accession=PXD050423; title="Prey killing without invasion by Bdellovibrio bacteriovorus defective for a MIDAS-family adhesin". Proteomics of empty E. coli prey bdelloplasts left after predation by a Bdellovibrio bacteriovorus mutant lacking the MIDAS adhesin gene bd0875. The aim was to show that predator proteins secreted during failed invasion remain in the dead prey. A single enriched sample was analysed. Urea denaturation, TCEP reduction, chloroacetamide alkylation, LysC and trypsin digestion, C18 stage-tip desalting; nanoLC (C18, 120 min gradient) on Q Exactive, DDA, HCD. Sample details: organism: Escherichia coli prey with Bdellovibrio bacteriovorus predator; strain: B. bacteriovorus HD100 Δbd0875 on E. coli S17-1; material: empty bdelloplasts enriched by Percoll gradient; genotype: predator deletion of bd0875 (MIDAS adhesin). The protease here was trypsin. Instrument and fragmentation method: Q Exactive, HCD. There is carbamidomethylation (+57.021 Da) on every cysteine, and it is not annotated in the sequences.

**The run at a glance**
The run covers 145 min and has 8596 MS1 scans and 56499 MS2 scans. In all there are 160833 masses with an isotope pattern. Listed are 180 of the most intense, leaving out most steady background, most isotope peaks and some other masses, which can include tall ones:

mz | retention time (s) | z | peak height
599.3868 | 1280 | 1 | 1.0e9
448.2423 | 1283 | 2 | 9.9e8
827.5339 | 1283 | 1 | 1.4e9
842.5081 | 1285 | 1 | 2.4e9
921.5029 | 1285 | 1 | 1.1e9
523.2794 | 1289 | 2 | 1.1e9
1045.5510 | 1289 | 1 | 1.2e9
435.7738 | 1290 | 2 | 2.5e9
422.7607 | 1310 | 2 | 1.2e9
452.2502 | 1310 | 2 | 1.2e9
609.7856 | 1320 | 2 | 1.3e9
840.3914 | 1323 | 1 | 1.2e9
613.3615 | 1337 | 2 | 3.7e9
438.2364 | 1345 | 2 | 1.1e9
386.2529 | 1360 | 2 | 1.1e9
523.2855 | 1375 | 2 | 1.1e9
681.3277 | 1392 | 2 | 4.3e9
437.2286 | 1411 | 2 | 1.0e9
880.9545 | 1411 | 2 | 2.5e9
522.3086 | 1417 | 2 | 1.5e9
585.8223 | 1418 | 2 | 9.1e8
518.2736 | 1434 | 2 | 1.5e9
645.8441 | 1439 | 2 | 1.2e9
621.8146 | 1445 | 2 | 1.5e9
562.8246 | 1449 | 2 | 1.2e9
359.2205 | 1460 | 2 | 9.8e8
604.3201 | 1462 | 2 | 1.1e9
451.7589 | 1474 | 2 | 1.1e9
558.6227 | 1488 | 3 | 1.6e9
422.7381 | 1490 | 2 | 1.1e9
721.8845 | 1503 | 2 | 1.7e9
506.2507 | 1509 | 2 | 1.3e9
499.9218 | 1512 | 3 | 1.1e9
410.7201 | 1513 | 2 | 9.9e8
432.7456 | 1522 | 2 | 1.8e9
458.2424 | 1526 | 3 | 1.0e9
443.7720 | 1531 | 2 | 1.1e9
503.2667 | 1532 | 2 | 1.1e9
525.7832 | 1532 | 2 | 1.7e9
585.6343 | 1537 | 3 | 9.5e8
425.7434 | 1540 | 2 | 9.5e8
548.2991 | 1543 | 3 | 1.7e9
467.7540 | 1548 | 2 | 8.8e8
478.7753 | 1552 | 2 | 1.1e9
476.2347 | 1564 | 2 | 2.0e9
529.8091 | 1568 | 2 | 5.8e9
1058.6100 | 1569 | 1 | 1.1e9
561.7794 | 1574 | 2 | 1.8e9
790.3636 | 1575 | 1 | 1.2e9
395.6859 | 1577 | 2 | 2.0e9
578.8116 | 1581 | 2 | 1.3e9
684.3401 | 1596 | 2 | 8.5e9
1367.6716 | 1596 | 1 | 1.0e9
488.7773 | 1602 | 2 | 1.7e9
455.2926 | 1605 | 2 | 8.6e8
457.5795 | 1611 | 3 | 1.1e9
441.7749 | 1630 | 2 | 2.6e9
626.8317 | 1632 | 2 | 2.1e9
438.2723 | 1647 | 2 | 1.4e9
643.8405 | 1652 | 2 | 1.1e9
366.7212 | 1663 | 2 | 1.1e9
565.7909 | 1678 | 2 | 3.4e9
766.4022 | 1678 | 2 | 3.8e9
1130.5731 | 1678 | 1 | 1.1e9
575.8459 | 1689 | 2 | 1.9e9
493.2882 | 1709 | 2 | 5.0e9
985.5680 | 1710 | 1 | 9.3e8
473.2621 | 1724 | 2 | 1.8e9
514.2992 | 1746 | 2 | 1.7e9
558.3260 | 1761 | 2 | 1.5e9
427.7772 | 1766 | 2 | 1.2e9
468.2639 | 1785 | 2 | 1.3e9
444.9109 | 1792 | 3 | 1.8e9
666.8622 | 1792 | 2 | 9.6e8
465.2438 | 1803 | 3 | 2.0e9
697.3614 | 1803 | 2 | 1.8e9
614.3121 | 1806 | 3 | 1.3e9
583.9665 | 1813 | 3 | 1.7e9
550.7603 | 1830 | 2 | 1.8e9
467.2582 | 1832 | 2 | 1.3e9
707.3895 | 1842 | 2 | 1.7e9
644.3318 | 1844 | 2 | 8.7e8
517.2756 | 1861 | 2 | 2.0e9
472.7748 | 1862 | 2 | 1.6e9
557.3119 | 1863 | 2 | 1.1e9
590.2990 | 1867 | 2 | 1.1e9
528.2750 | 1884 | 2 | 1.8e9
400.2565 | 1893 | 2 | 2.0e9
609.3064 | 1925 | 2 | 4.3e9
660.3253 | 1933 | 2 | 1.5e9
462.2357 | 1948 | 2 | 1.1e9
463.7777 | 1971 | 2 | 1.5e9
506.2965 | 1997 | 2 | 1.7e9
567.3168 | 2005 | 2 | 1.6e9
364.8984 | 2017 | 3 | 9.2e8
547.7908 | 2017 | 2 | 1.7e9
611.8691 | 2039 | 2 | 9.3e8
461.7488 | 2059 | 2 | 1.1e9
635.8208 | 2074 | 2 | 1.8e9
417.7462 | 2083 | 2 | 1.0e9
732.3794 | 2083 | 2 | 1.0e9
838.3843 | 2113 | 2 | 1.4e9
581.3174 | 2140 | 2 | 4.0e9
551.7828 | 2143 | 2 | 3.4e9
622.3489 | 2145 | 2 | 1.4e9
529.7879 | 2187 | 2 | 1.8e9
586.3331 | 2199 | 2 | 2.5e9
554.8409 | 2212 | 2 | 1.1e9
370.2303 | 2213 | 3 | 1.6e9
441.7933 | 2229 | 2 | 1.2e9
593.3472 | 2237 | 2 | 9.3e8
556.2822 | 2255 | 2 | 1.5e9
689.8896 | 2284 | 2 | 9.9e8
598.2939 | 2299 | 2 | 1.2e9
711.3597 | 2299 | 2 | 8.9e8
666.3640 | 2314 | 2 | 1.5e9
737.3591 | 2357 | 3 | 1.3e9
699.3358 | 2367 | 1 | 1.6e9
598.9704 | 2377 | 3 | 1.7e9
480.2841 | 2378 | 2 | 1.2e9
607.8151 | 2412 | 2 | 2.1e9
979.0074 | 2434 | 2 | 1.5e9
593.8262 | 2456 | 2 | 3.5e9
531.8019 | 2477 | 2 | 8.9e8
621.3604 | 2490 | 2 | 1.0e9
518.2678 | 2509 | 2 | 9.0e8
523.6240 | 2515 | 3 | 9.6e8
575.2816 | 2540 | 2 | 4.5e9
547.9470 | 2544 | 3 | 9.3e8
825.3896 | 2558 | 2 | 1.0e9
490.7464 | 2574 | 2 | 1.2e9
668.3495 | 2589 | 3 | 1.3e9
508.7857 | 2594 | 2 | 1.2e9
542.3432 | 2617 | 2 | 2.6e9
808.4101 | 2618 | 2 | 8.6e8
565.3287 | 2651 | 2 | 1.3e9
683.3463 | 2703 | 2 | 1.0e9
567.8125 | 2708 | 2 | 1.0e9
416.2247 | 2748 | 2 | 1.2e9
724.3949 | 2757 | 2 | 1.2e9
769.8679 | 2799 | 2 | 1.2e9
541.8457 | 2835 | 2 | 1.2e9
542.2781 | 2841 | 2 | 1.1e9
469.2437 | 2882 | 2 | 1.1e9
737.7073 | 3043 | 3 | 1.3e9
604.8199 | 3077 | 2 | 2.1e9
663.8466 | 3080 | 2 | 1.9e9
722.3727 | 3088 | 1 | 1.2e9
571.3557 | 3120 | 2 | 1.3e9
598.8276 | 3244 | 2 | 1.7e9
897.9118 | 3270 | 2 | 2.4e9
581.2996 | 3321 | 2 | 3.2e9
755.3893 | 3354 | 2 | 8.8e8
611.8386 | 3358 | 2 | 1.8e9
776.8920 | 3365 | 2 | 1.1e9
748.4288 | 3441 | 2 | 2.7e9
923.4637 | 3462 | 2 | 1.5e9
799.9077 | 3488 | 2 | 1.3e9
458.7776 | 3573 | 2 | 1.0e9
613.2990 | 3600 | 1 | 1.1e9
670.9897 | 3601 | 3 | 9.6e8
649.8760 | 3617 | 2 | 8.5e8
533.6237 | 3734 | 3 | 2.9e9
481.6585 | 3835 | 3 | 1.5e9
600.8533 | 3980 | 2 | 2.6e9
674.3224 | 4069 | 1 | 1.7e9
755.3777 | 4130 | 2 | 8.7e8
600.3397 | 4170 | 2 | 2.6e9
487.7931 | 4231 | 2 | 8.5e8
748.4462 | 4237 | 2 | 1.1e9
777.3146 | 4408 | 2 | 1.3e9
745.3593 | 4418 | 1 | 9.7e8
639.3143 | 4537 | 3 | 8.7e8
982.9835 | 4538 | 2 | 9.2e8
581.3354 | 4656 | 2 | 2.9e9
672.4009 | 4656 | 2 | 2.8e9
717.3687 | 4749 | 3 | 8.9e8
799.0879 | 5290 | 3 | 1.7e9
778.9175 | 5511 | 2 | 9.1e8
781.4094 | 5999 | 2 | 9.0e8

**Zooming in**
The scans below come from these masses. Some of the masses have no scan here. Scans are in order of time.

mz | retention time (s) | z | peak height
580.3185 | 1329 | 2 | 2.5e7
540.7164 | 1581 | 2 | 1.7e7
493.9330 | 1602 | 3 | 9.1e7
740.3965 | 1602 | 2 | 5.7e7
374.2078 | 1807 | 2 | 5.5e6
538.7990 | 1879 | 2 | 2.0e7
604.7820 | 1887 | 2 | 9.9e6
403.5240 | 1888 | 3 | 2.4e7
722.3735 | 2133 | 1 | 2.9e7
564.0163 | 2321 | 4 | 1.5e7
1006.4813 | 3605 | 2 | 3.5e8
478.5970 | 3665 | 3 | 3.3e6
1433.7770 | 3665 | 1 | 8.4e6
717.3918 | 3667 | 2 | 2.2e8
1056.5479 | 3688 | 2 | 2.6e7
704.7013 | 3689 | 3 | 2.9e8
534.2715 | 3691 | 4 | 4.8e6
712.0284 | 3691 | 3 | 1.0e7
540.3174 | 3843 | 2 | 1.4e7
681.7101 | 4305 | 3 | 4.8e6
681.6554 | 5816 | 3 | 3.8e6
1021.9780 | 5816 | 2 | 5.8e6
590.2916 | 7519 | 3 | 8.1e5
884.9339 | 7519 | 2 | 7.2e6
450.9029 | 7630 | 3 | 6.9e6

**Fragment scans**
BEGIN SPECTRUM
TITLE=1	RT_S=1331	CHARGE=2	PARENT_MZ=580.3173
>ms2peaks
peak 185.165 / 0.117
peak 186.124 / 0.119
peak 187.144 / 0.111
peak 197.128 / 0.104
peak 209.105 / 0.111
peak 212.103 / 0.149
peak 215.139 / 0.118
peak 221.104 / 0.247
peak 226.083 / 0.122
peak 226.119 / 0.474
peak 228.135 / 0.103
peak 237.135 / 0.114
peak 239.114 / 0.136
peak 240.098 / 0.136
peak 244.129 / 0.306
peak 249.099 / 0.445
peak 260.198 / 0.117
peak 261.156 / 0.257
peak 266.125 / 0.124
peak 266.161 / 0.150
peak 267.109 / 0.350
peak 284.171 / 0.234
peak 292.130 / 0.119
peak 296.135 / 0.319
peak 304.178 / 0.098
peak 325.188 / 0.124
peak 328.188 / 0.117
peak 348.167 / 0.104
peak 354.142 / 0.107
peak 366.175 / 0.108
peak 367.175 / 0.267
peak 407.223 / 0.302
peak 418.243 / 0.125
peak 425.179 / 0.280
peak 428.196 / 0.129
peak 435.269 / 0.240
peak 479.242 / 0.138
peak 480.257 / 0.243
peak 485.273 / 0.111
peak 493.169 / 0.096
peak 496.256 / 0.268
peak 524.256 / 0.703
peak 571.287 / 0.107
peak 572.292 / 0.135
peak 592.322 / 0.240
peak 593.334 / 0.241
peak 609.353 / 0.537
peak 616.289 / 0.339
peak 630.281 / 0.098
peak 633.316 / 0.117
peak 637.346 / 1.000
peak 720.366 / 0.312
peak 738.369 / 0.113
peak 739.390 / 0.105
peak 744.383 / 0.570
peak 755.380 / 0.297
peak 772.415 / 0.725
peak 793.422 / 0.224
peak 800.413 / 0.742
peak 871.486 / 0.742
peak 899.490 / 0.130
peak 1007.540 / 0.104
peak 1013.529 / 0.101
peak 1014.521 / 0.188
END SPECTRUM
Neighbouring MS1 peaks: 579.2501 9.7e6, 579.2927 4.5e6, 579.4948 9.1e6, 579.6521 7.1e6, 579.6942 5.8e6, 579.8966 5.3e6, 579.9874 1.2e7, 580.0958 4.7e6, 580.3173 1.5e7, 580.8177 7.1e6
Ion assignments:
b5 637.346
a7 871.486
b6 800.413
a6 772.415
b4 524.256
a5 609.353
y2-NH3 244.129
y2 261.156
b7 899.490
b8 1013.529
Suggested sequence: RYGFIYVNK, strong

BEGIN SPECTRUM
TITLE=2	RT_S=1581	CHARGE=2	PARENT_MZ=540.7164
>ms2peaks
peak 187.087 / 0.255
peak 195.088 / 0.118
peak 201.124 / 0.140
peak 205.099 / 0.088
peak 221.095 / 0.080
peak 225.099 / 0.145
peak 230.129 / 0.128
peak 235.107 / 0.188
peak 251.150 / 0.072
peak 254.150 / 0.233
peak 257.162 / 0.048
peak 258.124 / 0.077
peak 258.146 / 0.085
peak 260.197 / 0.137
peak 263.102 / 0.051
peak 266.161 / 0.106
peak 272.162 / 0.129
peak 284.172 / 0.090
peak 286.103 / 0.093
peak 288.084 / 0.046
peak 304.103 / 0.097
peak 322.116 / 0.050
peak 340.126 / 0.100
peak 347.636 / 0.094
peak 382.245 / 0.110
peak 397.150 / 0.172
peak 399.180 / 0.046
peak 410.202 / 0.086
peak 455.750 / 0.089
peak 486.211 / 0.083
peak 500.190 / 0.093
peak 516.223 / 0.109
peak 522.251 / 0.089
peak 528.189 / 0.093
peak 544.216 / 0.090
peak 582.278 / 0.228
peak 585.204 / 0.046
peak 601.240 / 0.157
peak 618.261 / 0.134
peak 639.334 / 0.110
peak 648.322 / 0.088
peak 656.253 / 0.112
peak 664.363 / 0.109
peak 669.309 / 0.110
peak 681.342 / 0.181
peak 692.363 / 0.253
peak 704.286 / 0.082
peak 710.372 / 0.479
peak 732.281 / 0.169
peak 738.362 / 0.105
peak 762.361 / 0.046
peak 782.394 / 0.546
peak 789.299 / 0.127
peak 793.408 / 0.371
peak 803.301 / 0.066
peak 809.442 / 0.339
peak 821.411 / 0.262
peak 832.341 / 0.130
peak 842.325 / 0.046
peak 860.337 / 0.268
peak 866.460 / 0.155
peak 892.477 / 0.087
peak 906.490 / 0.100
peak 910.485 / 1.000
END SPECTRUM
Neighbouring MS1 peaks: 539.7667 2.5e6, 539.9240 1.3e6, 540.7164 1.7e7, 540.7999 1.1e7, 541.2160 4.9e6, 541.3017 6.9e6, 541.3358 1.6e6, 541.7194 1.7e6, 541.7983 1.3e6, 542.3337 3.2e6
Ion assignments:
b9 860.337
a9 832.341
b7 656.253
y2 221.095
b8 803.301
b9-H2O 842.325
Suggested sequence: AGMDSHGFGMA, weak

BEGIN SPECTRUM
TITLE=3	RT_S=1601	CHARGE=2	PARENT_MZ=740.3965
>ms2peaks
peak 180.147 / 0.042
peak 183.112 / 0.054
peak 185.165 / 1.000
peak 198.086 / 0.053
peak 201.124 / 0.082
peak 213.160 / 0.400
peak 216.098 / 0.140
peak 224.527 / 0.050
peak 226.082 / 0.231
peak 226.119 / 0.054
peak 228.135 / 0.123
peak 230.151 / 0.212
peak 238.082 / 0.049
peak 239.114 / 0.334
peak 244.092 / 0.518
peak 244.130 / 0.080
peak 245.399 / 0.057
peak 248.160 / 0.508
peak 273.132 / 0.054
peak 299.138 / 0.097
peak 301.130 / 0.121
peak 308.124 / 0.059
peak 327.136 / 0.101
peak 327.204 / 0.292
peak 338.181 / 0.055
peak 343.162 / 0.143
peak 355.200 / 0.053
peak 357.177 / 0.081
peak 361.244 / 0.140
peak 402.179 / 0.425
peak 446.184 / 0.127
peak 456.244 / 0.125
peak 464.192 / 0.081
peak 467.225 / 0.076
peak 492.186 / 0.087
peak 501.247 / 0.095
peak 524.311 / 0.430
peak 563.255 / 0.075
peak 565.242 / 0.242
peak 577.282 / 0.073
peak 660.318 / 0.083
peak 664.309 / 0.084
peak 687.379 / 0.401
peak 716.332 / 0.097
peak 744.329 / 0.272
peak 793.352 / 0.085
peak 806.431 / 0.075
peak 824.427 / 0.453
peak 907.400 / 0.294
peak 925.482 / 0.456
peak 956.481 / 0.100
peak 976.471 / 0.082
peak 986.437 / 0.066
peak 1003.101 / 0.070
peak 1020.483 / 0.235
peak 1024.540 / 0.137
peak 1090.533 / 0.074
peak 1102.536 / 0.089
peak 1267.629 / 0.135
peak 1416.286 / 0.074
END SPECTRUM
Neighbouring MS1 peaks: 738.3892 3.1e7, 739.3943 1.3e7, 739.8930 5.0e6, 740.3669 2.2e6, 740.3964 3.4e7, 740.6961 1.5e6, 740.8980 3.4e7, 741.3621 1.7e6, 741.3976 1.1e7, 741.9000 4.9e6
Ion assignments:
a2 185.165
int(NE) 244.092
y2 248.160
y7 925.482
y6 824.427
y4 524.311
int(THY) 402.179
y5 687.379
b2 213.160
int(TH) 239.114
b3 327.204
int(THYY) 565.242
int(NE-H2O) 226.082
y2-H2O 230.151
int(NEV) 343.162
int(NE-CO) 216.098
y3 361.244
y8 1024.540
y10 1267.629
b4 456.244
int(LN) 228.135
int(HY) 301.130
int(YY) 327.136
b8 956.481
int(YY-CO) 299.138
int(VTHY) 501.247
int(VT) 201.124
int(HYY) 464.192
int(LNE) 357.177
int(EVTH) 467.225
int(VTH) 338.181
int(VT-H2O) 183.112
int(HY-CO) 273.132
Suggested sequence: VLNEVTHYYLTK, very strong

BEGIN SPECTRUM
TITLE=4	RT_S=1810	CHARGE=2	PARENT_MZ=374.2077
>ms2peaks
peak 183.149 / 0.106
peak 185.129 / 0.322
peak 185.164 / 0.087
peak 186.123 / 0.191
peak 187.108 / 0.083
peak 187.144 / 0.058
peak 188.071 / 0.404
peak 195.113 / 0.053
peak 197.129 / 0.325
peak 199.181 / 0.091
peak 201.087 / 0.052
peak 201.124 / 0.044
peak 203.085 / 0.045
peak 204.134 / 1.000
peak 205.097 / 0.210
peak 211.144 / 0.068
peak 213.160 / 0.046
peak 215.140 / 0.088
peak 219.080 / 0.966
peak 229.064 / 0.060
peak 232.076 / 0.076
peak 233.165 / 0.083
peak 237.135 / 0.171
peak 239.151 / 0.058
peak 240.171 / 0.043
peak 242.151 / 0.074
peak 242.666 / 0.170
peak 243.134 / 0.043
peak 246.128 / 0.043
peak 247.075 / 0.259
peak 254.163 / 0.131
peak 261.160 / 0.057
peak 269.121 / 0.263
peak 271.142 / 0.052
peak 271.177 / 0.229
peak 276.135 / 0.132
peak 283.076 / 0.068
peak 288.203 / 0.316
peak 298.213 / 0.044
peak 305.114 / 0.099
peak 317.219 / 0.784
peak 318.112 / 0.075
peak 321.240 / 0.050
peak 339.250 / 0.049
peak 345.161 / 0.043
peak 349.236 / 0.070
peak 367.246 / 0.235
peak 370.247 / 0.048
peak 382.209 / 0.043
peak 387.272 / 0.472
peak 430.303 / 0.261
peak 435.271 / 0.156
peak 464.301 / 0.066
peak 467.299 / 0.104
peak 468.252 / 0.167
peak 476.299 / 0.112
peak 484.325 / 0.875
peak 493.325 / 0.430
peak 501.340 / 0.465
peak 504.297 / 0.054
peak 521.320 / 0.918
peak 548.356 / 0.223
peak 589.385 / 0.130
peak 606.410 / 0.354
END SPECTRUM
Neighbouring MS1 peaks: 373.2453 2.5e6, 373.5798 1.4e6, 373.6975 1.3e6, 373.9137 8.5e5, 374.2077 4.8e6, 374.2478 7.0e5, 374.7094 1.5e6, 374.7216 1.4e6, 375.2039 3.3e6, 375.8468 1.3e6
Ion assignments:
y2 204.134
a2 219.080
y3 317.219
y5 501.340
y4 430.303
b2 247.075
y2-H2O 186.123
y2-NH3 187.108
b3 318.112
b2-H2O 229.064
int(ALL) 298.213
Suggested sequence: DMALLGK, strong

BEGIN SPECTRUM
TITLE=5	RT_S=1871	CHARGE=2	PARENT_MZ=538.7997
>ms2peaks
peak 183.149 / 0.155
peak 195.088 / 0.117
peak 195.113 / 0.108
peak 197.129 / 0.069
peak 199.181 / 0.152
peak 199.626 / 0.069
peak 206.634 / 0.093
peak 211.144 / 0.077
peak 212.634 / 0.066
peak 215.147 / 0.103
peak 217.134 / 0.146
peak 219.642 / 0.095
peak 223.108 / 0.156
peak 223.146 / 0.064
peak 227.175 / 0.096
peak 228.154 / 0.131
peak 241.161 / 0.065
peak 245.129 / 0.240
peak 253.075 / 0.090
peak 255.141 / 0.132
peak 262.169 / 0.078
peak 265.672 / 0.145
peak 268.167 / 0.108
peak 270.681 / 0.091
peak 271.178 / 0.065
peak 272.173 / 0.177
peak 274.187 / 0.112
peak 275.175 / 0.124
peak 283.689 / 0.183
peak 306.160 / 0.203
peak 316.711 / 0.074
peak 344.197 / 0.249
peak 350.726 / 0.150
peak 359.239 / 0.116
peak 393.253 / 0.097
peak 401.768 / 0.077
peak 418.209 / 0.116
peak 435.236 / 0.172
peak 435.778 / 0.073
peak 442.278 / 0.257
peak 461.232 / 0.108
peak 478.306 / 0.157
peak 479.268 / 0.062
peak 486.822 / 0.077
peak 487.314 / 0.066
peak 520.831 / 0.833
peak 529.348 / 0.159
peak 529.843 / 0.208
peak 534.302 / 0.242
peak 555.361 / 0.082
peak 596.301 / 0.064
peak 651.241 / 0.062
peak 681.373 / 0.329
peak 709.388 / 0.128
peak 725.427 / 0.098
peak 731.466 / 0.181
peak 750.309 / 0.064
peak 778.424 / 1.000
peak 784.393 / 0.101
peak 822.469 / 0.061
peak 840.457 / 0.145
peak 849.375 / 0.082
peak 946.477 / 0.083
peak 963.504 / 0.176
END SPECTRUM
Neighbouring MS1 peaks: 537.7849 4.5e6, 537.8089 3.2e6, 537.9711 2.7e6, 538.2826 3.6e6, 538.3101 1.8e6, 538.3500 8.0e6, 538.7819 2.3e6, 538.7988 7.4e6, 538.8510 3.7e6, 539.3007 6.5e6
Ion assignments:
y6 778.424
y5 681.373
int(PFV) 344.197
y4 534.302
y2 272.173
y8 963.504
y3 435.236
y2-NH3 255.141
y3-NH3 418.209
y8-NH3 946.477
a3 271.178
Suggested sequence: IGQPFVYPR, very strong

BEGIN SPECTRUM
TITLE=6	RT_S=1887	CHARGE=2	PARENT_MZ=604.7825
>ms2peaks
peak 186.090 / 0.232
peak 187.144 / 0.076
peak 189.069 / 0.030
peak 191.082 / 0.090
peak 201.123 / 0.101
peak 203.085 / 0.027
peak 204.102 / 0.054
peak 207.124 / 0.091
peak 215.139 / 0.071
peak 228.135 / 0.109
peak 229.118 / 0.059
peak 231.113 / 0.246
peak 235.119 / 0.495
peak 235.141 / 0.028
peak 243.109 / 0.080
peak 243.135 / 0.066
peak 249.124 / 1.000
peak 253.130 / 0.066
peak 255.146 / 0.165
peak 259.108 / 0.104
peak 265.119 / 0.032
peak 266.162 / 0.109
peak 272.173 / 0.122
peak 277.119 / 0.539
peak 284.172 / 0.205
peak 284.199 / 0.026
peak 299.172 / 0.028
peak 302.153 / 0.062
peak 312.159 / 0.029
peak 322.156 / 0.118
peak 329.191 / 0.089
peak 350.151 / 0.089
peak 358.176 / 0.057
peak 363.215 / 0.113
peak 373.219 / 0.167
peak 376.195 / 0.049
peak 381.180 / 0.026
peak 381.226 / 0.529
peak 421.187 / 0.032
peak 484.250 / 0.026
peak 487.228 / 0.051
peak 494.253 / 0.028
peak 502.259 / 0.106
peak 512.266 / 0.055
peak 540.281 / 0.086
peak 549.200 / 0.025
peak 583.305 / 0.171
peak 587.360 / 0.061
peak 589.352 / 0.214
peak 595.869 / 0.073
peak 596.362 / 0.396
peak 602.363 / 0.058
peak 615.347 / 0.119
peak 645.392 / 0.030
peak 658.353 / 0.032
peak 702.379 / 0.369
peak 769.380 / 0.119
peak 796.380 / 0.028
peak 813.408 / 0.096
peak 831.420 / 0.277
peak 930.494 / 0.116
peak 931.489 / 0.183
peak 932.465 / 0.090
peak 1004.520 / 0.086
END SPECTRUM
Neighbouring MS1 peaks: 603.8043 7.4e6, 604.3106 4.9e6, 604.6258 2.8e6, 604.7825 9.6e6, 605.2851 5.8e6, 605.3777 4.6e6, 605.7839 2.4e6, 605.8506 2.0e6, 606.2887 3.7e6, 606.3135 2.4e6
Ion assignments:
a2 249.124
b2 277.119
y3 381.226
y2 284.172
y5 583.305
y6 769.380
y3-H2O 363.215
y2-H2O 266.162
b2-H2O 259.108
y4 512.266
int(YWA) 421.187
y4-H2O 494.253
Suggested sequence: FEYWAMPHK, very strong
Apparently also in the isolation window: EFVESLETPR (2+), giving y2 272.173, y3 373.219, y4 502.259, y5 615.347, y6 702.379, y7 831.420, y8 930.494

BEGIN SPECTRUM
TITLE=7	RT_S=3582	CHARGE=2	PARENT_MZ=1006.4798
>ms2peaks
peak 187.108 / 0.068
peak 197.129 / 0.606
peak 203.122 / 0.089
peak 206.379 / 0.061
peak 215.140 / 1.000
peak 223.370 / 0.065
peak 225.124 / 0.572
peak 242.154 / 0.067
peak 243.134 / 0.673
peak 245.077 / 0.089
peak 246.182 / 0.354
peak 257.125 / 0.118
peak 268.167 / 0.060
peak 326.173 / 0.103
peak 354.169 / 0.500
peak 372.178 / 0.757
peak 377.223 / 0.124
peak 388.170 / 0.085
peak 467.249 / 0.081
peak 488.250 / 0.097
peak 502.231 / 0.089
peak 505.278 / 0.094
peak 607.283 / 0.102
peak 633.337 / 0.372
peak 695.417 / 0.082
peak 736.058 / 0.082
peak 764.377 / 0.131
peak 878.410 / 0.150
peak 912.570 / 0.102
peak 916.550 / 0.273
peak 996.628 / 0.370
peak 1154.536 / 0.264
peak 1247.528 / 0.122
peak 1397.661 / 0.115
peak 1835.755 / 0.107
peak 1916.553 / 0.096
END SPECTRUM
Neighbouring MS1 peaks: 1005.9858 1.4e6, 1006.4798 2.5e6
Ion assignments: none made
Suggested sequence: no reliable match

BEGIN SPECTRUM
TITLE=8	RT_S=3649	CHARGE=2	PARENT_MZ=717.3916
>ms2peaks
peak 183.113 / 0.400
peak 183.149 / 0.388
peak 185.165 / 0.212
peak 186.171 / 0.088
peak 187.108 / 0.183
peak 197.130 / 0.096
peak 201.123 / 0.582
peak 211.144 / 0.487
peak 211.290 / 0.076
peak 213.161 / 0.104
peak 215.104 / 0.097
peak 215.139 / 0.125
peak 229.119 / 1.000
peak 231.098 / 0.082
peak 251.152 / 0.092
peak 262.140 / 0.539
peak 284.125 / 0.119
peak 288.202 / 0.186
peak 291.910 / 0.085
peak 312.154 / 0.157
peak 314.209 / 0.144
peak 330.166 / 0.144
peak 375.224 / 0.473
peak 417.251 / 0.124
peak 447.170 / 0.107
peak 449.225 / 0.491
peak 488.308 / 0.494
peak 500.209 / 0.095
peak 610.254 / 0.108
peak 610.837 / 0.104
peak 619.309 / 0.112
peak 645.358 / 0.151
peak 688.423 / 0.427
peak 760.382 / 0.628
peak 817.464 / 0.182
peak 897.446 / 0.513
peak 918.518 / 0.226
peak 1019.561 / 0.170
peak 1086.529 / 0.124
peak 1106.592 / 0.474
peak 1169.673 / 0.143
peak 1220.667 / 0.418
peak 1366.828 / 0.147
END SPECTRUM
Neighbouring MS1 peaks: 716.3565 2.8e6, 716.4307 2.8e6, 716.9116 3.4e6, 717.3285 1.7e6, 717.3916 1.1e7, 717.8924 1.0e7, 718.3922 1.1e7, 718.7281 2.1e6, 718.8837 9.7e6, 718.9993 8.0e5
Ion assignments:
b2 229.119
a2 201.123
y2 262.140
y4 488.308
y10 1106.592
y3 375.224
y6 688.423
y8 918.518
int(VS) 187.108
y7 817.464
y9 1019.561
int(ESL-H2O) 312.154
int(SLL) 314.209
int(ESL) 330.166
int(DV) 215.104
int(TE) 231.098
Suggested sequence: LDVSTTESLLIDK, very strong

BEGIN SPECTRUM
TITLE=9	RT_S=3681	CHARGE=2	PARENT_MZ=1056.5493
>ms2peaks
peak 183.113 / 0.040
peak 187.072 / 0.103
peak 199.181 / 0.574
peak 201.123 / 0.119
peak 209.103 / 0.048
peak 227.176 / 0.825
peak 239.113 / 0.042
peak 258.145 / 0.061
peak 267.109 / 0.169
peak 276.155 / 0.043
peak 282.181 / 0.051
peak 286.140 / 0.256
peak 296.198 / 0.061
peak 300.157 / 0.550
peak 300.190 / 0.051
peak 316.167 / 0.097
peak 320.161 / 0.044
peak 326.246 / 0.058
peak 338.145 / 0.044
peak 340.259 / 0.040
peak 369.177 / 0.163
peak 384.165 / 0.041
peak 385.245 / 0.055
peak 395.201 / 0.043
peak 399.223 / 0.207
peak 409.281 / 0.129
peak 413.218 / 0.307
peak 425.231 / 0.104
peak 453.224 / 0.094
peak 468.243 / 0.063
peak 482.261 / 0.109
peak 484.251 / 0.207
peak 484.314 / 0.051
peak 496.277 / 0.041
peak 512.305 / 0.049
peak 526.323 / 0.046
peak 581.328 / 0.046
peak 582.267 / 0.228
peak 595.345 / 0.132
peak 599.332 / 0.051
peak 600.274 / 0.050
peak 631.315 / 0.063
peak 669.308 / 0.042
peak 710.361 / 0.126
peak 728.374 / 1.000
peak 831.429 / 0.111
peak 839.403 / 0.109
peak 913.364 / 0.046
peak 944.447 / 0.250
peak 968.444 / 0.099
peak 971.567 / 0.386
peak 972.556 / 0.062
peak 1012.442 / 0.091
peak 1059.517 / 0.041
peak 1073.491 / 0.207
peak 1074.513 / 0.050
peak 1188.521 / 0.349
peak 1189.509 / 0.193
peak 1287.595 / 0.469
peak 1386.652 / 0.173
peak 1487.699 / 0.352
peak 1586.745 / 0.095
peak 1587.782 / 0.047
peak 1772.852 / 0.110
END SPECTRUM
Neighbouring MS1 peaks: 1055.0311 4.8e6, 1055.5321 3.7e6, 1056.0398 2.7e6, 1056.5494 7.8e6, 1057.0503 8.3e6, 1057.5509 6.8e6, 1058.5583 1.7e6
Ion assignments:
y6 728.374
b2 227.176
a2 199.181
int(IGE) 300.157
y11 1287.595
y13 1487.699
y10 1188.521
y3 413.218
int(GEV) 286.140
y8 944.447
int(PFAHE) 582.267
int(IGEV) 399.223
y9 1073.491
y4 484.251
y12 1386.652
int(HE) 267.109
y6-H2O 710.361
int(VT) 201.123
y7-H2O 839.403
int(GE) 187.072
int(PFA) 316.167
int(PFAH) 453.224
y5 631.315
y2-H2O 258.145
int(VTV) 300.190
int(VTV-H2O) 282.181
int(AH) 209.103
b5 526.323
int(AHE) 338.145
y3-H2O 395.201
y2 276.155
int(HE-CO) 239.113
int(VT-H2O) 183.113
b3 340.259
Suggested sequence: ILIGEVTVVDESEPFAHEK, very strong

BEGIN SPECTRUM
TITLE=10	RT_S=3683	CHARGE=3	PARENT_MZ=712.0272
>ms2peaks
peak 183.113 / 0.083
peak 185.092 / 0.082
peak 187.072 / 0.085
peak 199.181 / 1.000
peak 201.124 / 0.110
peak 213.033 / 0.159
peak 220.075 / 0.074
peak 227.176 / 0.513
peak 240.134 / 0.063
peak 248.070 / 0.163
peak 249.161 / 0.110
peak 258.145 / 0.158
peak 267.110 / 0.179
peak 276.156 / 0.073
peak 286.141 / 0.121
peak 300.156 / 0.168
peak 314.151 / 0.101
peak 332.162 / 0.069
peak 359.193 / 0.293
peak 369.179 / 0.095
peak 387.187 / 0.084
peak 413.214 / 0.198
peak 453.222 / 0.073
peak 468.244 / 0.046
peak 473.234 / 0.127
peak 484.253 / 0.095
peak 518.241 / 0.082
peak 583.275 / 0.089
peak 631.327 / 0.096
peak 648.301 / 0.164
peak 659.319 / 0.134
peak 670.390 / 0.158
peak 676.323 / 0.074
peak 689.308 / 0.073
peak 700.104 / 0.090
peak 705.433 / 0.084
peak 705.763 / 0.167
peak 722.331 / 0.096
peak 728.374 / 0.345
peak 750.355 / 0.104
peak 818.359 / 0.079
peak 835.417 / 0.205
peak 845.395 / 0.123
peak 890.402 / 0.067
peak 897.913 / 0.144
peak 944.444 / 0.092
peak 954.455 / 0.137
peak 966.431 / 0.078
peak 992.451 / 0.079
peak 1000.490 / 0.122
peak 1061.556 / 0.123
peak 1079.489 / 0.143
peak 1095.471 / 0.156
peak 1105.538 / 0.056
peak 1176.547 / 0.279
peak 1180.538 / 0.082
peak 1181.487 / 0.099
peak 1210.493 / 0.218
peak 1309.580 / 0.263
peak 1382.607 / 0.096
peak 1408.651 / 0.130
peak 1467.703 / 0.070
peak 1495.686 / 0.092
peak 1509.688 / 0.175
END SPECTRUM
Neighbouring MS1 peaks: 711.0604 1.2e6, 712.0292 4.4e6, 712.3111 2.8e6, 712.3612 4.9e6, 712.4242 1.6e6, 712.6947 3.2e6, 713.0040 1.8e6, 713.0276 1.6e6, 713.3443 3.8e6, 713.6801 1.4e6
Compared with scan 9, the neutral mass is about 21.98 Da heavier. Recurring here: that scan's b2, y2, y3, y4, y5, y6 and y8. Shifted by that mass: scan 9's y9 to 1095.471, y10 to 1210.493, y11 to 1309.580, y12 to 1408.651, y13 to 1509.688.
Ion assignments:
a2 199.181
b2 227.176
y6 728.374
y11 1309.580
y10 1210.493
y3 413.214
int(HE) 267.110
y13 1509.688
int(IGE) 300.156
y2-H2O 258.145
y9 1095.471
y16 2+ 897.913
y17 2+ 954.455
y12 1408.651
int(GEV) 286.141
int(VT) 201.124
y5 631.327
y4 484.253
y8 944.444
int(GE) 187.072
int(GEVT) 387.187
int(VT-H2O) 183.113
y2 276.156
int(PFAH) 453.222
Suggested sequence: ILIGEVTVVDESEPFAHEK + a sodium ion in place of a proton (+21.982 Da) (site open), strong

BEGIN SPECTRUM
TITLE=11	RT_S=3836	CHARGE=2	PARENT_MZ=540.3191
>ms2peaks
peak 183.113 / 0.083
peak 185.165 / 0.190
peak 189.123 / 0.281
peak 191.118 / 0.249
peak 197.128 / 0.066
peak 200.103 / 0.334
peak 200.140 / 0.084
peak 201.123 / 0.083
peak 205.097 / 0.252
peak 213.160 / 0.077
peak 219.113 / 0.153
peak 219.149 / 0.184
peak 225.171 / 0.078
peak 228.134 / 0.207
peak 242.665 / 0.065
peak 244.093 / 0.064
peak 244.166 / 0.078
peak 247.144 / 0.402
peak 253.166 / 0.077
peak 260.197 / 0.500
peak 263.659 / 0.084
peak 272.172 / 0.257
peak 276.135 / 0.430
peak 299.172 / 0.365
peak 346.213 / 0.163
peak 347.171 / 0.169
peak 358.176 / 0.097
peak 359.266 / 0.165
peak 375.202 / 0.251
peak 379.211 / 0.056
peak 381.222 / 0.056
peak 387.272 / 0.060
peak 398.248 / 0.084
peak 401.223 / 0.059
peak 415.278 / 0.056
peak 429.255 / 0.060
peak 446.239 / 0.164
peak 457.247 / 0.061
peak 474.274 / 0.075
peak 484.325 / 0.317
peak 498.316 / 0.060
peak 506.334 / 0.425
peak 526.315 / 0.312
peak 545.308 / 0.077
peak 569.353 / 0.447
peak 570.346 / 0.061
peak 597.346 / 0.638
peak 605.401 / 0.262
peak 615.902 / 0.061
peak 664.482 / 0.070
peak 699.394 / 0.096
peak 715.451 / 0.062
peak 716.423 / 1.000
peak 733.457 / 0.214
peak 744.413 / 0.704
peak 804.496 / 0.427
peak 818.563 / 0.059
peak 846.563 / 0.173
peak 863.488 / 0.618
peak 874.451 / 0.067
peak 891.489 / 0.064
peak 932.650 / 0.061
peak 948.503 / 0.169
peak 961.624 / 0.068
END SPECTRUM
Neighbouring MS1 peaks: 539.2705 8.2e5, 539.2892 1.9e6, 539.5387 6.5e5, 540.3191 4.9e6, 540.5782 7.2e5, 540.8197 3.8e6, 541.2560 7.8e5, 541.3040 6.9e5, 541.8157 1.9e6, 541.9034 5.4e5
Ion assignments:
y2 260.197
b3 276.135
y7 804.496
y4 506.334
int(AQV) 299.172
y5 605.401
int(QVF) 375.202
y6 733.457
b4 347.171
y3 359.266
int(FAQV) 446.239
int(VFV) 346.213
int(QVFV) 474.274
Suggested sequence: AGFAQVFVLK, very strong

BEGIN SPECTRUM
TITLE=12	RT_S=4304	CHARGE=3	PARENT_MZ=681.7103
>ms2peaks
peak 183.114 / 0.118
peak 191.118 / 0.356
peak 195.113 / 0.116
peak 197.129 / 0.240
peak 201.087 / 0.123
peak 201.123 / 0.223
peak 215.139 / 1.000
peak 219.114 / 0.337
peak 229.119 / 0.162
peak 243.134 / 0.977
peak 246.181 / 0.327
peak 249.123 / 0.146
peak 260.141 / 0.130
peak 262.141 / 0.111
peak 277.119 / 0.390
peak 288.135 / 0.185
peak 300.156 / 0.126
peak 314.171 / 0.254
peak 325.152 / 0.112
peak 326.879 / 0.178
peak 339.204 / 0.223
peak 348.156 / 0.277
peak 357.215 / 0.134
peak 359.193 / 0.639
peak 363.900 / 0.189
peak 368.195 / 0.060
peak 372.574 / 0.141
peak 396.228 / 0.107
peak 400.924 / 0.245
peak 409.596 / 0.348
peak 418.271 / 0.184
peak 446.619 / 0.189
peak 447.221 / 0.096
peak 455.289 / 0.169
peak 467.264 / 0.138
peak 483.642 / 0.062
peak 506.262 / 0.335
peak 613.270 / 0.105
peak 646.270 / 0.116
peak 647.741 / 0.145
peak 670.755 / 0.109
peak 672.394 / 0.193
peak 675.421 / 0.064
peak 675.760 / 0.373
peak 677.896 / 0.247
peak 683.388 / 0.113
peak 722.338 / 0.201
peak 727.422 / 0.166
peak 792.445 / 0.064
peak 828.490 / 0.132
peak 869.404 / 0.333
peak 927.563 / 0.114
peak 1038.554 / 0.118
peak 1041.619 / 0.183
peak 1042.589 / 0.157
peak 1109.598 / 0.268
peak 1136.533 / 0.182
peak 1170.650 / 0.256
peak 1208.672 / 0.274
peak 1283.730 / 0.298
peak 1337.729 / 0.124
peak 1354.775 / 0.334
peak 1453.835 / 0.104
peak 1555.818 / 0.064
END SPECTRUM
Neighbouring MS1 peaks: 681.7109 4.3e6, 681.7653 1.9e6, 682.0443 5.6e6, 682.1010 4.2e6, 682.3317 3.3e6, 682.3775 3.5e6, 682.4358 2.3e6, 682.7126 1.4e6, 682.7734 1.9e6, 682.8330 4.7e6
Ion assignments:
a2 215.139
b2 243.134
y12 1354.775
y2 246.181
y11 1283.730
int(EAF) 348.156
y10 1170.650
b3 314.171
y12 2+ 677.896
y6 672.394
y13 2+ 727.422
y3-H2O 357.215
y7 828.490
int(EVA) 300.156
y12-NH3 1337.729
y8 927.563
y13 1453.835
int(AFEV) 447.221
Suggested sequence: LEAFEVALENVRPTVEVK, very strong

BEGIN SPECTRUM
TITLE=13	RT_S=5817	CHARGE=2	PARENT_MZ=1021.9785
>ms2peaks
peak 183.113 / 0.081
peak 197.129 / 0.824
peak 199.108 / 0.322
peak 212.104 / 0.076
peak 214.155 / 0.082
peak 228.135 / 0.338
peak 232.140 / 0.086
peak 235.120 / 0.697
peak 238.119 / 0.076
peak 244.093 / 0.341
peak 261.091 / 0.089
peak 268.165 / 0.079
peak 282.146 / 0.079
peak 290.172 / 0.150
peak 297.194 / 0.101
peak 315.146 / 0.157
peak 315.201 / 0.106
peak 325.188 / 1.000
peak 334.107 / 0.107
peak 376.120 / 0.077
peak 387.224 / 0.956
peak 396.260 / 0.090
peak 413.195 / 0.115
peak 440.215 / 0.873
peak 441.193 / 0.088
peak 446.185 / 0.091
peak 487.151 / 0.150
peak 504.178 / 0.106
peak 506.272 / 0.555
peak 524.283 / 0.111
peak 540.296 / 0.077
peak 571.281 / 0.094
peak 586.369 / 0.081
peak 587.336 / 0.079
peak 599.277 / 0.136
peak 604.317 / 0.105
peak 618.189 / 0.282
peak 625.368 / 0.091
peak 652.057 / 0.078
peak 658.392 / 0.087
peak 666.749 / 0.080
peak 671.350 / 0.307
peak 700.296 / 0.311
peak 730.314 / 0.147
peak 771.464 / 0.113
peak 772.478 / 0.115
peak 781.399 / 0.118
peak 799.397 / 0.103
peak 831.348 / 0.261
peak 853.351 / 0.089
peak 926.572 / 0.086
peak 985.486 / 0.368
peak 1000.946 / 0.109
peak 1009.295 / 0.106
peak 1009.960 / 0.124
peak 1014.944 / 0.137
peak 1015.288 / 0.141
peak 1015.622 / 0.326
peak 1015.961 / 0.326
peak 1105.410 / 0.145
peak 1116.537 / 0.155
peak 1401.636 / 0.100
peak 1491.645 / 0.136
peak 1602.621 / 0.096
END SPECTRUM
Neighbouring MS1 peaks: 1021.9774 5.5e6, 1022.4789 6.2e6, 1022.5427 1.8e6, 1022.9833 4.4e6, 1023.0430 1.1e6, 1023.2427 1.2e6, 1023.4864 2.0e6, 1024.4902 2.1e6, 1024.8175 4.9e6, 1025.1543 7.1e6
Ion assignments:
b4 325.188
y4 387.224
int(PVQD) 440.215
y5-H2O 506.272
y8 985.486
b3 228.135
int(PVQDME) 700.296
y6 671.350
y9 1116.537
y3 290.172
y12 1491.645
int(WQFH) 599.277
y7-H2O 781.399
int(QFH) 413.195
y5 524.283
int(QDME) 504.178
a4 297.194
int(MWQ) 446.185
int(DME) 376.120
Suggested sequence: AGVPVQDMEMWQFHPTGI, very strong

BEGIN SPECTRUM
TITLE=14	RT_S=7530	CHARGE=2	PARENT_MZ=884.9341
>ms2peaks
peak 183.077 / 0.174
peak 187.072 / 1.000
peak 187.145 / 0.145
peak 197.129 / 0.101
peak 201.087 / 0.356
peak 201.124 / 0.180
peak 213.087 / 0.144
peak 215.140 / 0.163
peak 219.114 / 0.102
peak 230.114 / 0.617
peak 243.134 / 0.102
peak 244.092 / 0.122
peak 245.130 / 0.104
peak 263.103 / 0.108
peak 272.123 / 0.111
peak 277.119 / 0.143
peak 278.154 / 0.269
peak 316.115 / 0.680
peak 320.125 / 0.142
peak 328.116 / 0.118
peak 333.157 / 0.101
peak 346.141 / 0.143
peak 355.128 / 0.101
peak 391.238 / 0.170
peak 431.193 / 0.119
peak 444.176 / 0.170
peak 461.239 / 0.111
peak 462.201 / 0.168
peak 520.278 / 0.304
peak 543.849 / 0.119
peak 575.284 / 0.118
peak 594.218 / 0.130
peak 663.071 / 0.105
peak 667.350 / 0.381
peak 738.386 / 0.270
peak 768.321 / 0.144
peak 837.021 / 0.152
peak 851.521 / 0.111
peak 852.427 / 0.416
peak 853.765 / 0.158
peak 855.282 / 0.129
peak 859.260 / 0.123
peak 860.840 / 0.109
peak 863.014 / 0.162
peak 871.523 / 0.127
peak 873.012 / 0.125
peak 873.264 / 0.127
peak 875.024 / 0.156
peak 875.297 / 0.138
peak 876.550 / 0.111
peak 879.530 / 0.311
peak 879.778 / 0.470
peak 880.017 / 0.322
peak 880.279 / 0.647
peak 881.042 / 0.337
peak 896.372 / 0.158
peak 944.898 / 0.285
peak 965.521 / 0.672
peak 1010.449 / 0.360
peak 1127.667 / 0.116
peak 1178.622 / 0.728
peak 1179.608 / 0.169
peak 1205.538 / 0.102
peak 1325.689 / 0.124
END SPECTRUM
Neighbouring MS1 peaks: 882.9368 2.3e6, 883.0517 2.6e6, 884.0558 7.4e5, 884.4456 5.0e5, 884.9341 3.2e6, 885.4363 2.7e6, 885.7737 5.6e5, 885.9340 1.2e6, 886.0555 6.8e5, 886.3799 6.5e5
Ion assignments:
b2 187.072
y11 1178.622
b3 316.115
y8 965.521
y7 852.427
y5 667.350
y4 520.278
y6 738.386
y2 278.154
b5 444.176
y3 391.238
int(NAFE) 462.201
y12 1325.689
int(AFEL) 461.239
int(AEA) 272.123
int(NAF) 333.157
Suggested sequence: DAEAGFGGVLNAFELMK, very strong

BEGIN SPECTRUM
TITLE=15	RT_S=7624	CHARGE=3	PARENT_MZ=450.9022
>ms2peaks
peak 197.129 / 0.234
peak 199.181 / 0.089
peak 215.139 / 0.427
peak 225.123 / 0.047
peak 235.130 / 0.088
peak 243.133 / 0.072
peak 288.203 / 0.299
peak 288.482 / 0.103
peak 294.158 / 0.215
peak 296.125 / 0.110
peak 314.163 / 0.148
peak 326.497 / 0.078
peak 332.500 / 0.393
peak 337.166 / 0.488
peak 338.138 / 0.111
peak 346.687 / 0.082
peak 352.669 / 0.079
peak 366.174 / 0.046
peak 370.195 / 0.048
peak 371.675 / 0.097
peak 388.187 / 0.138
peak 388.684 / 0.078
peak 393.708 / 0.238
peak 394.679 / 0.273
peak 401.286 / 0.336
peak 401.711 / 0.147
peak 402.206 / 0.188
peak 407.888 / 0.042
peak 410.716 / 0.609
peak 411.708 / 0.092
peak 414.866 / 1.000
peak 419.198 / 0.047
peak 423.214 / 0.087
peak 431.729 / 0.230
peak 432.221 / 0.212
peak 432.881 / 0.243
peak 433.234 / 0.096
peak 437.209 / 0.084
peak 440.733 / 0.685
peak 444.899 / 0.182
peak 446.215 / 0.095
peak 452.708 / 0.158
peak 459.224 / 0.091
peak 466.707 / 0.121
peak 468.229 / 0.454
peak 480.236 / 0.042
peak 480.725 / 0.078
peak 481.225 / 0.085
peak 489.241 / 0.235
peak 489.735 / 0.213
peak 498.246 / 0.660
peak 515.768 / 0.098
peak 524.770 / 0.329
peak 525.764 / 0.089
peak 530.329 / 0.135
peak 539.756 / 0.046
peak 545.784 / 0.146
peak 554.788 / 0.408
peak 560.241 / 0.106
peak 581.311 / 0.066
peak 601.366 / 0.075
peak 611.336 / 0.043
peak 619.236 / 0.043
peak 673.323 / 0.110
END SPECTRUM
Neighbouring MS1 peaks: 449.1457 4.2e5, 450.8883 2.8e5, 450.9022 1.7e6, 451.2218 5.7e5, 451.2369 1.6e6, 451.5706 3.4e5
Ion assignments:
y8 2+ 498.246
a2 215.139
y9 2+ 554.788
y8 3+ 332.500
y3 401.286
y2 288.203
y8-H2O 2+ 489.241
y8-NH3 2+ 489.735
p-H2O 3+ 444.899
y9-H2O 2+ 545.784
y4 530.329
y5 601.366
b2 243.133
y9 3+ 370.195
b2-H2O 225.123
b5-H2O 619.236
y10 2+ 611.336
y10 3+ 407.888
Suggested sequence: ELLDQIAELLR with a calcium ion in place of two protons (+37.947 Da) (unlocalised), strong

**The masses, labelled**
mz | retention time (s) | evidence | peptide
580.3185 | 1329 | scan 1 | RYGFIYVNK
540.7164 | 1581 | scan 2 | AGMDSHGFGMA (only a guess)
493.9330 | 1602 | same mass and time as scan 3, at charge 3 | VLNEVTHYYLTK
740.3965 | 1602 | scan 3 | VLNEVTHYYLTK
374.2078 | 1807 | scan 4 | DMALLGK
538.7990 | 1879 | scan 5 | IGQPFVYPR
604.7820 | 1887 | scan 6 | FEYWAMPHK
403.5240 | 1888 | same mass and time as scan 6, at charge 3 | FEYWAMPHK
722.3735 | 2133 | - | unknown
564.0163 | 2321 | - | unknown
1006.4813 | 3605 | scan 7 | unknown
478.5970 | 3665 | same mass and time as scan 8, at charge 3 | LDVSTTESLLIDK
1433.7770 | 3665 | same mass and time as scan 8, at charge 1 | LDVSTTESLLIDK
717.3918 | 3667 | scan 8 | LDVSTTESLLIDK
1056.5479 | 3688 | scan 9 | ILIGEVTVVDESEPFAHEK
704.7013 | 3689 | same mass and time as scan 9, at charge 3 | ILIGEVTVVDESEPFAHEK
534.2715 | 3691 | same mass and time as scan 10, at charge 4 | ILIGEVTVVDESEPFAHEK with a sodium ion in place of a proton (+21.982 Da); the site is not settled
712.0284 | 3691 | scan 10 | ILIGEVTVVDESEPFAHEK with a sodium ion in place of a proton (+21.982 Da); the site is not settled
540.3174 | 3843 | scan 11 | AGFAQVFVLK
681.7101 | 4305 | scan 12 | LEAFEVALENVRPTVEVK
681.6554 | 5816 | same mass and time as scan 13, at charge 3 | AGVPVQDMEMWQFHPTGI
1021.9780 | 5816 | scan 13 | AGVPVQDMEMWQFHPTGI
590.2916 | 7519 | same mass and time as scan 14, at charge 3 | DAEAGFGGVLNAFELMK
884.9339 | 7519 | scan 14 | DAEAGFGGVLNAFELMK
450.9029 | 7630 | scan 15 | ELLDQIAELLR + a calcium ion in place of two protons (+37.947 Da) (site open)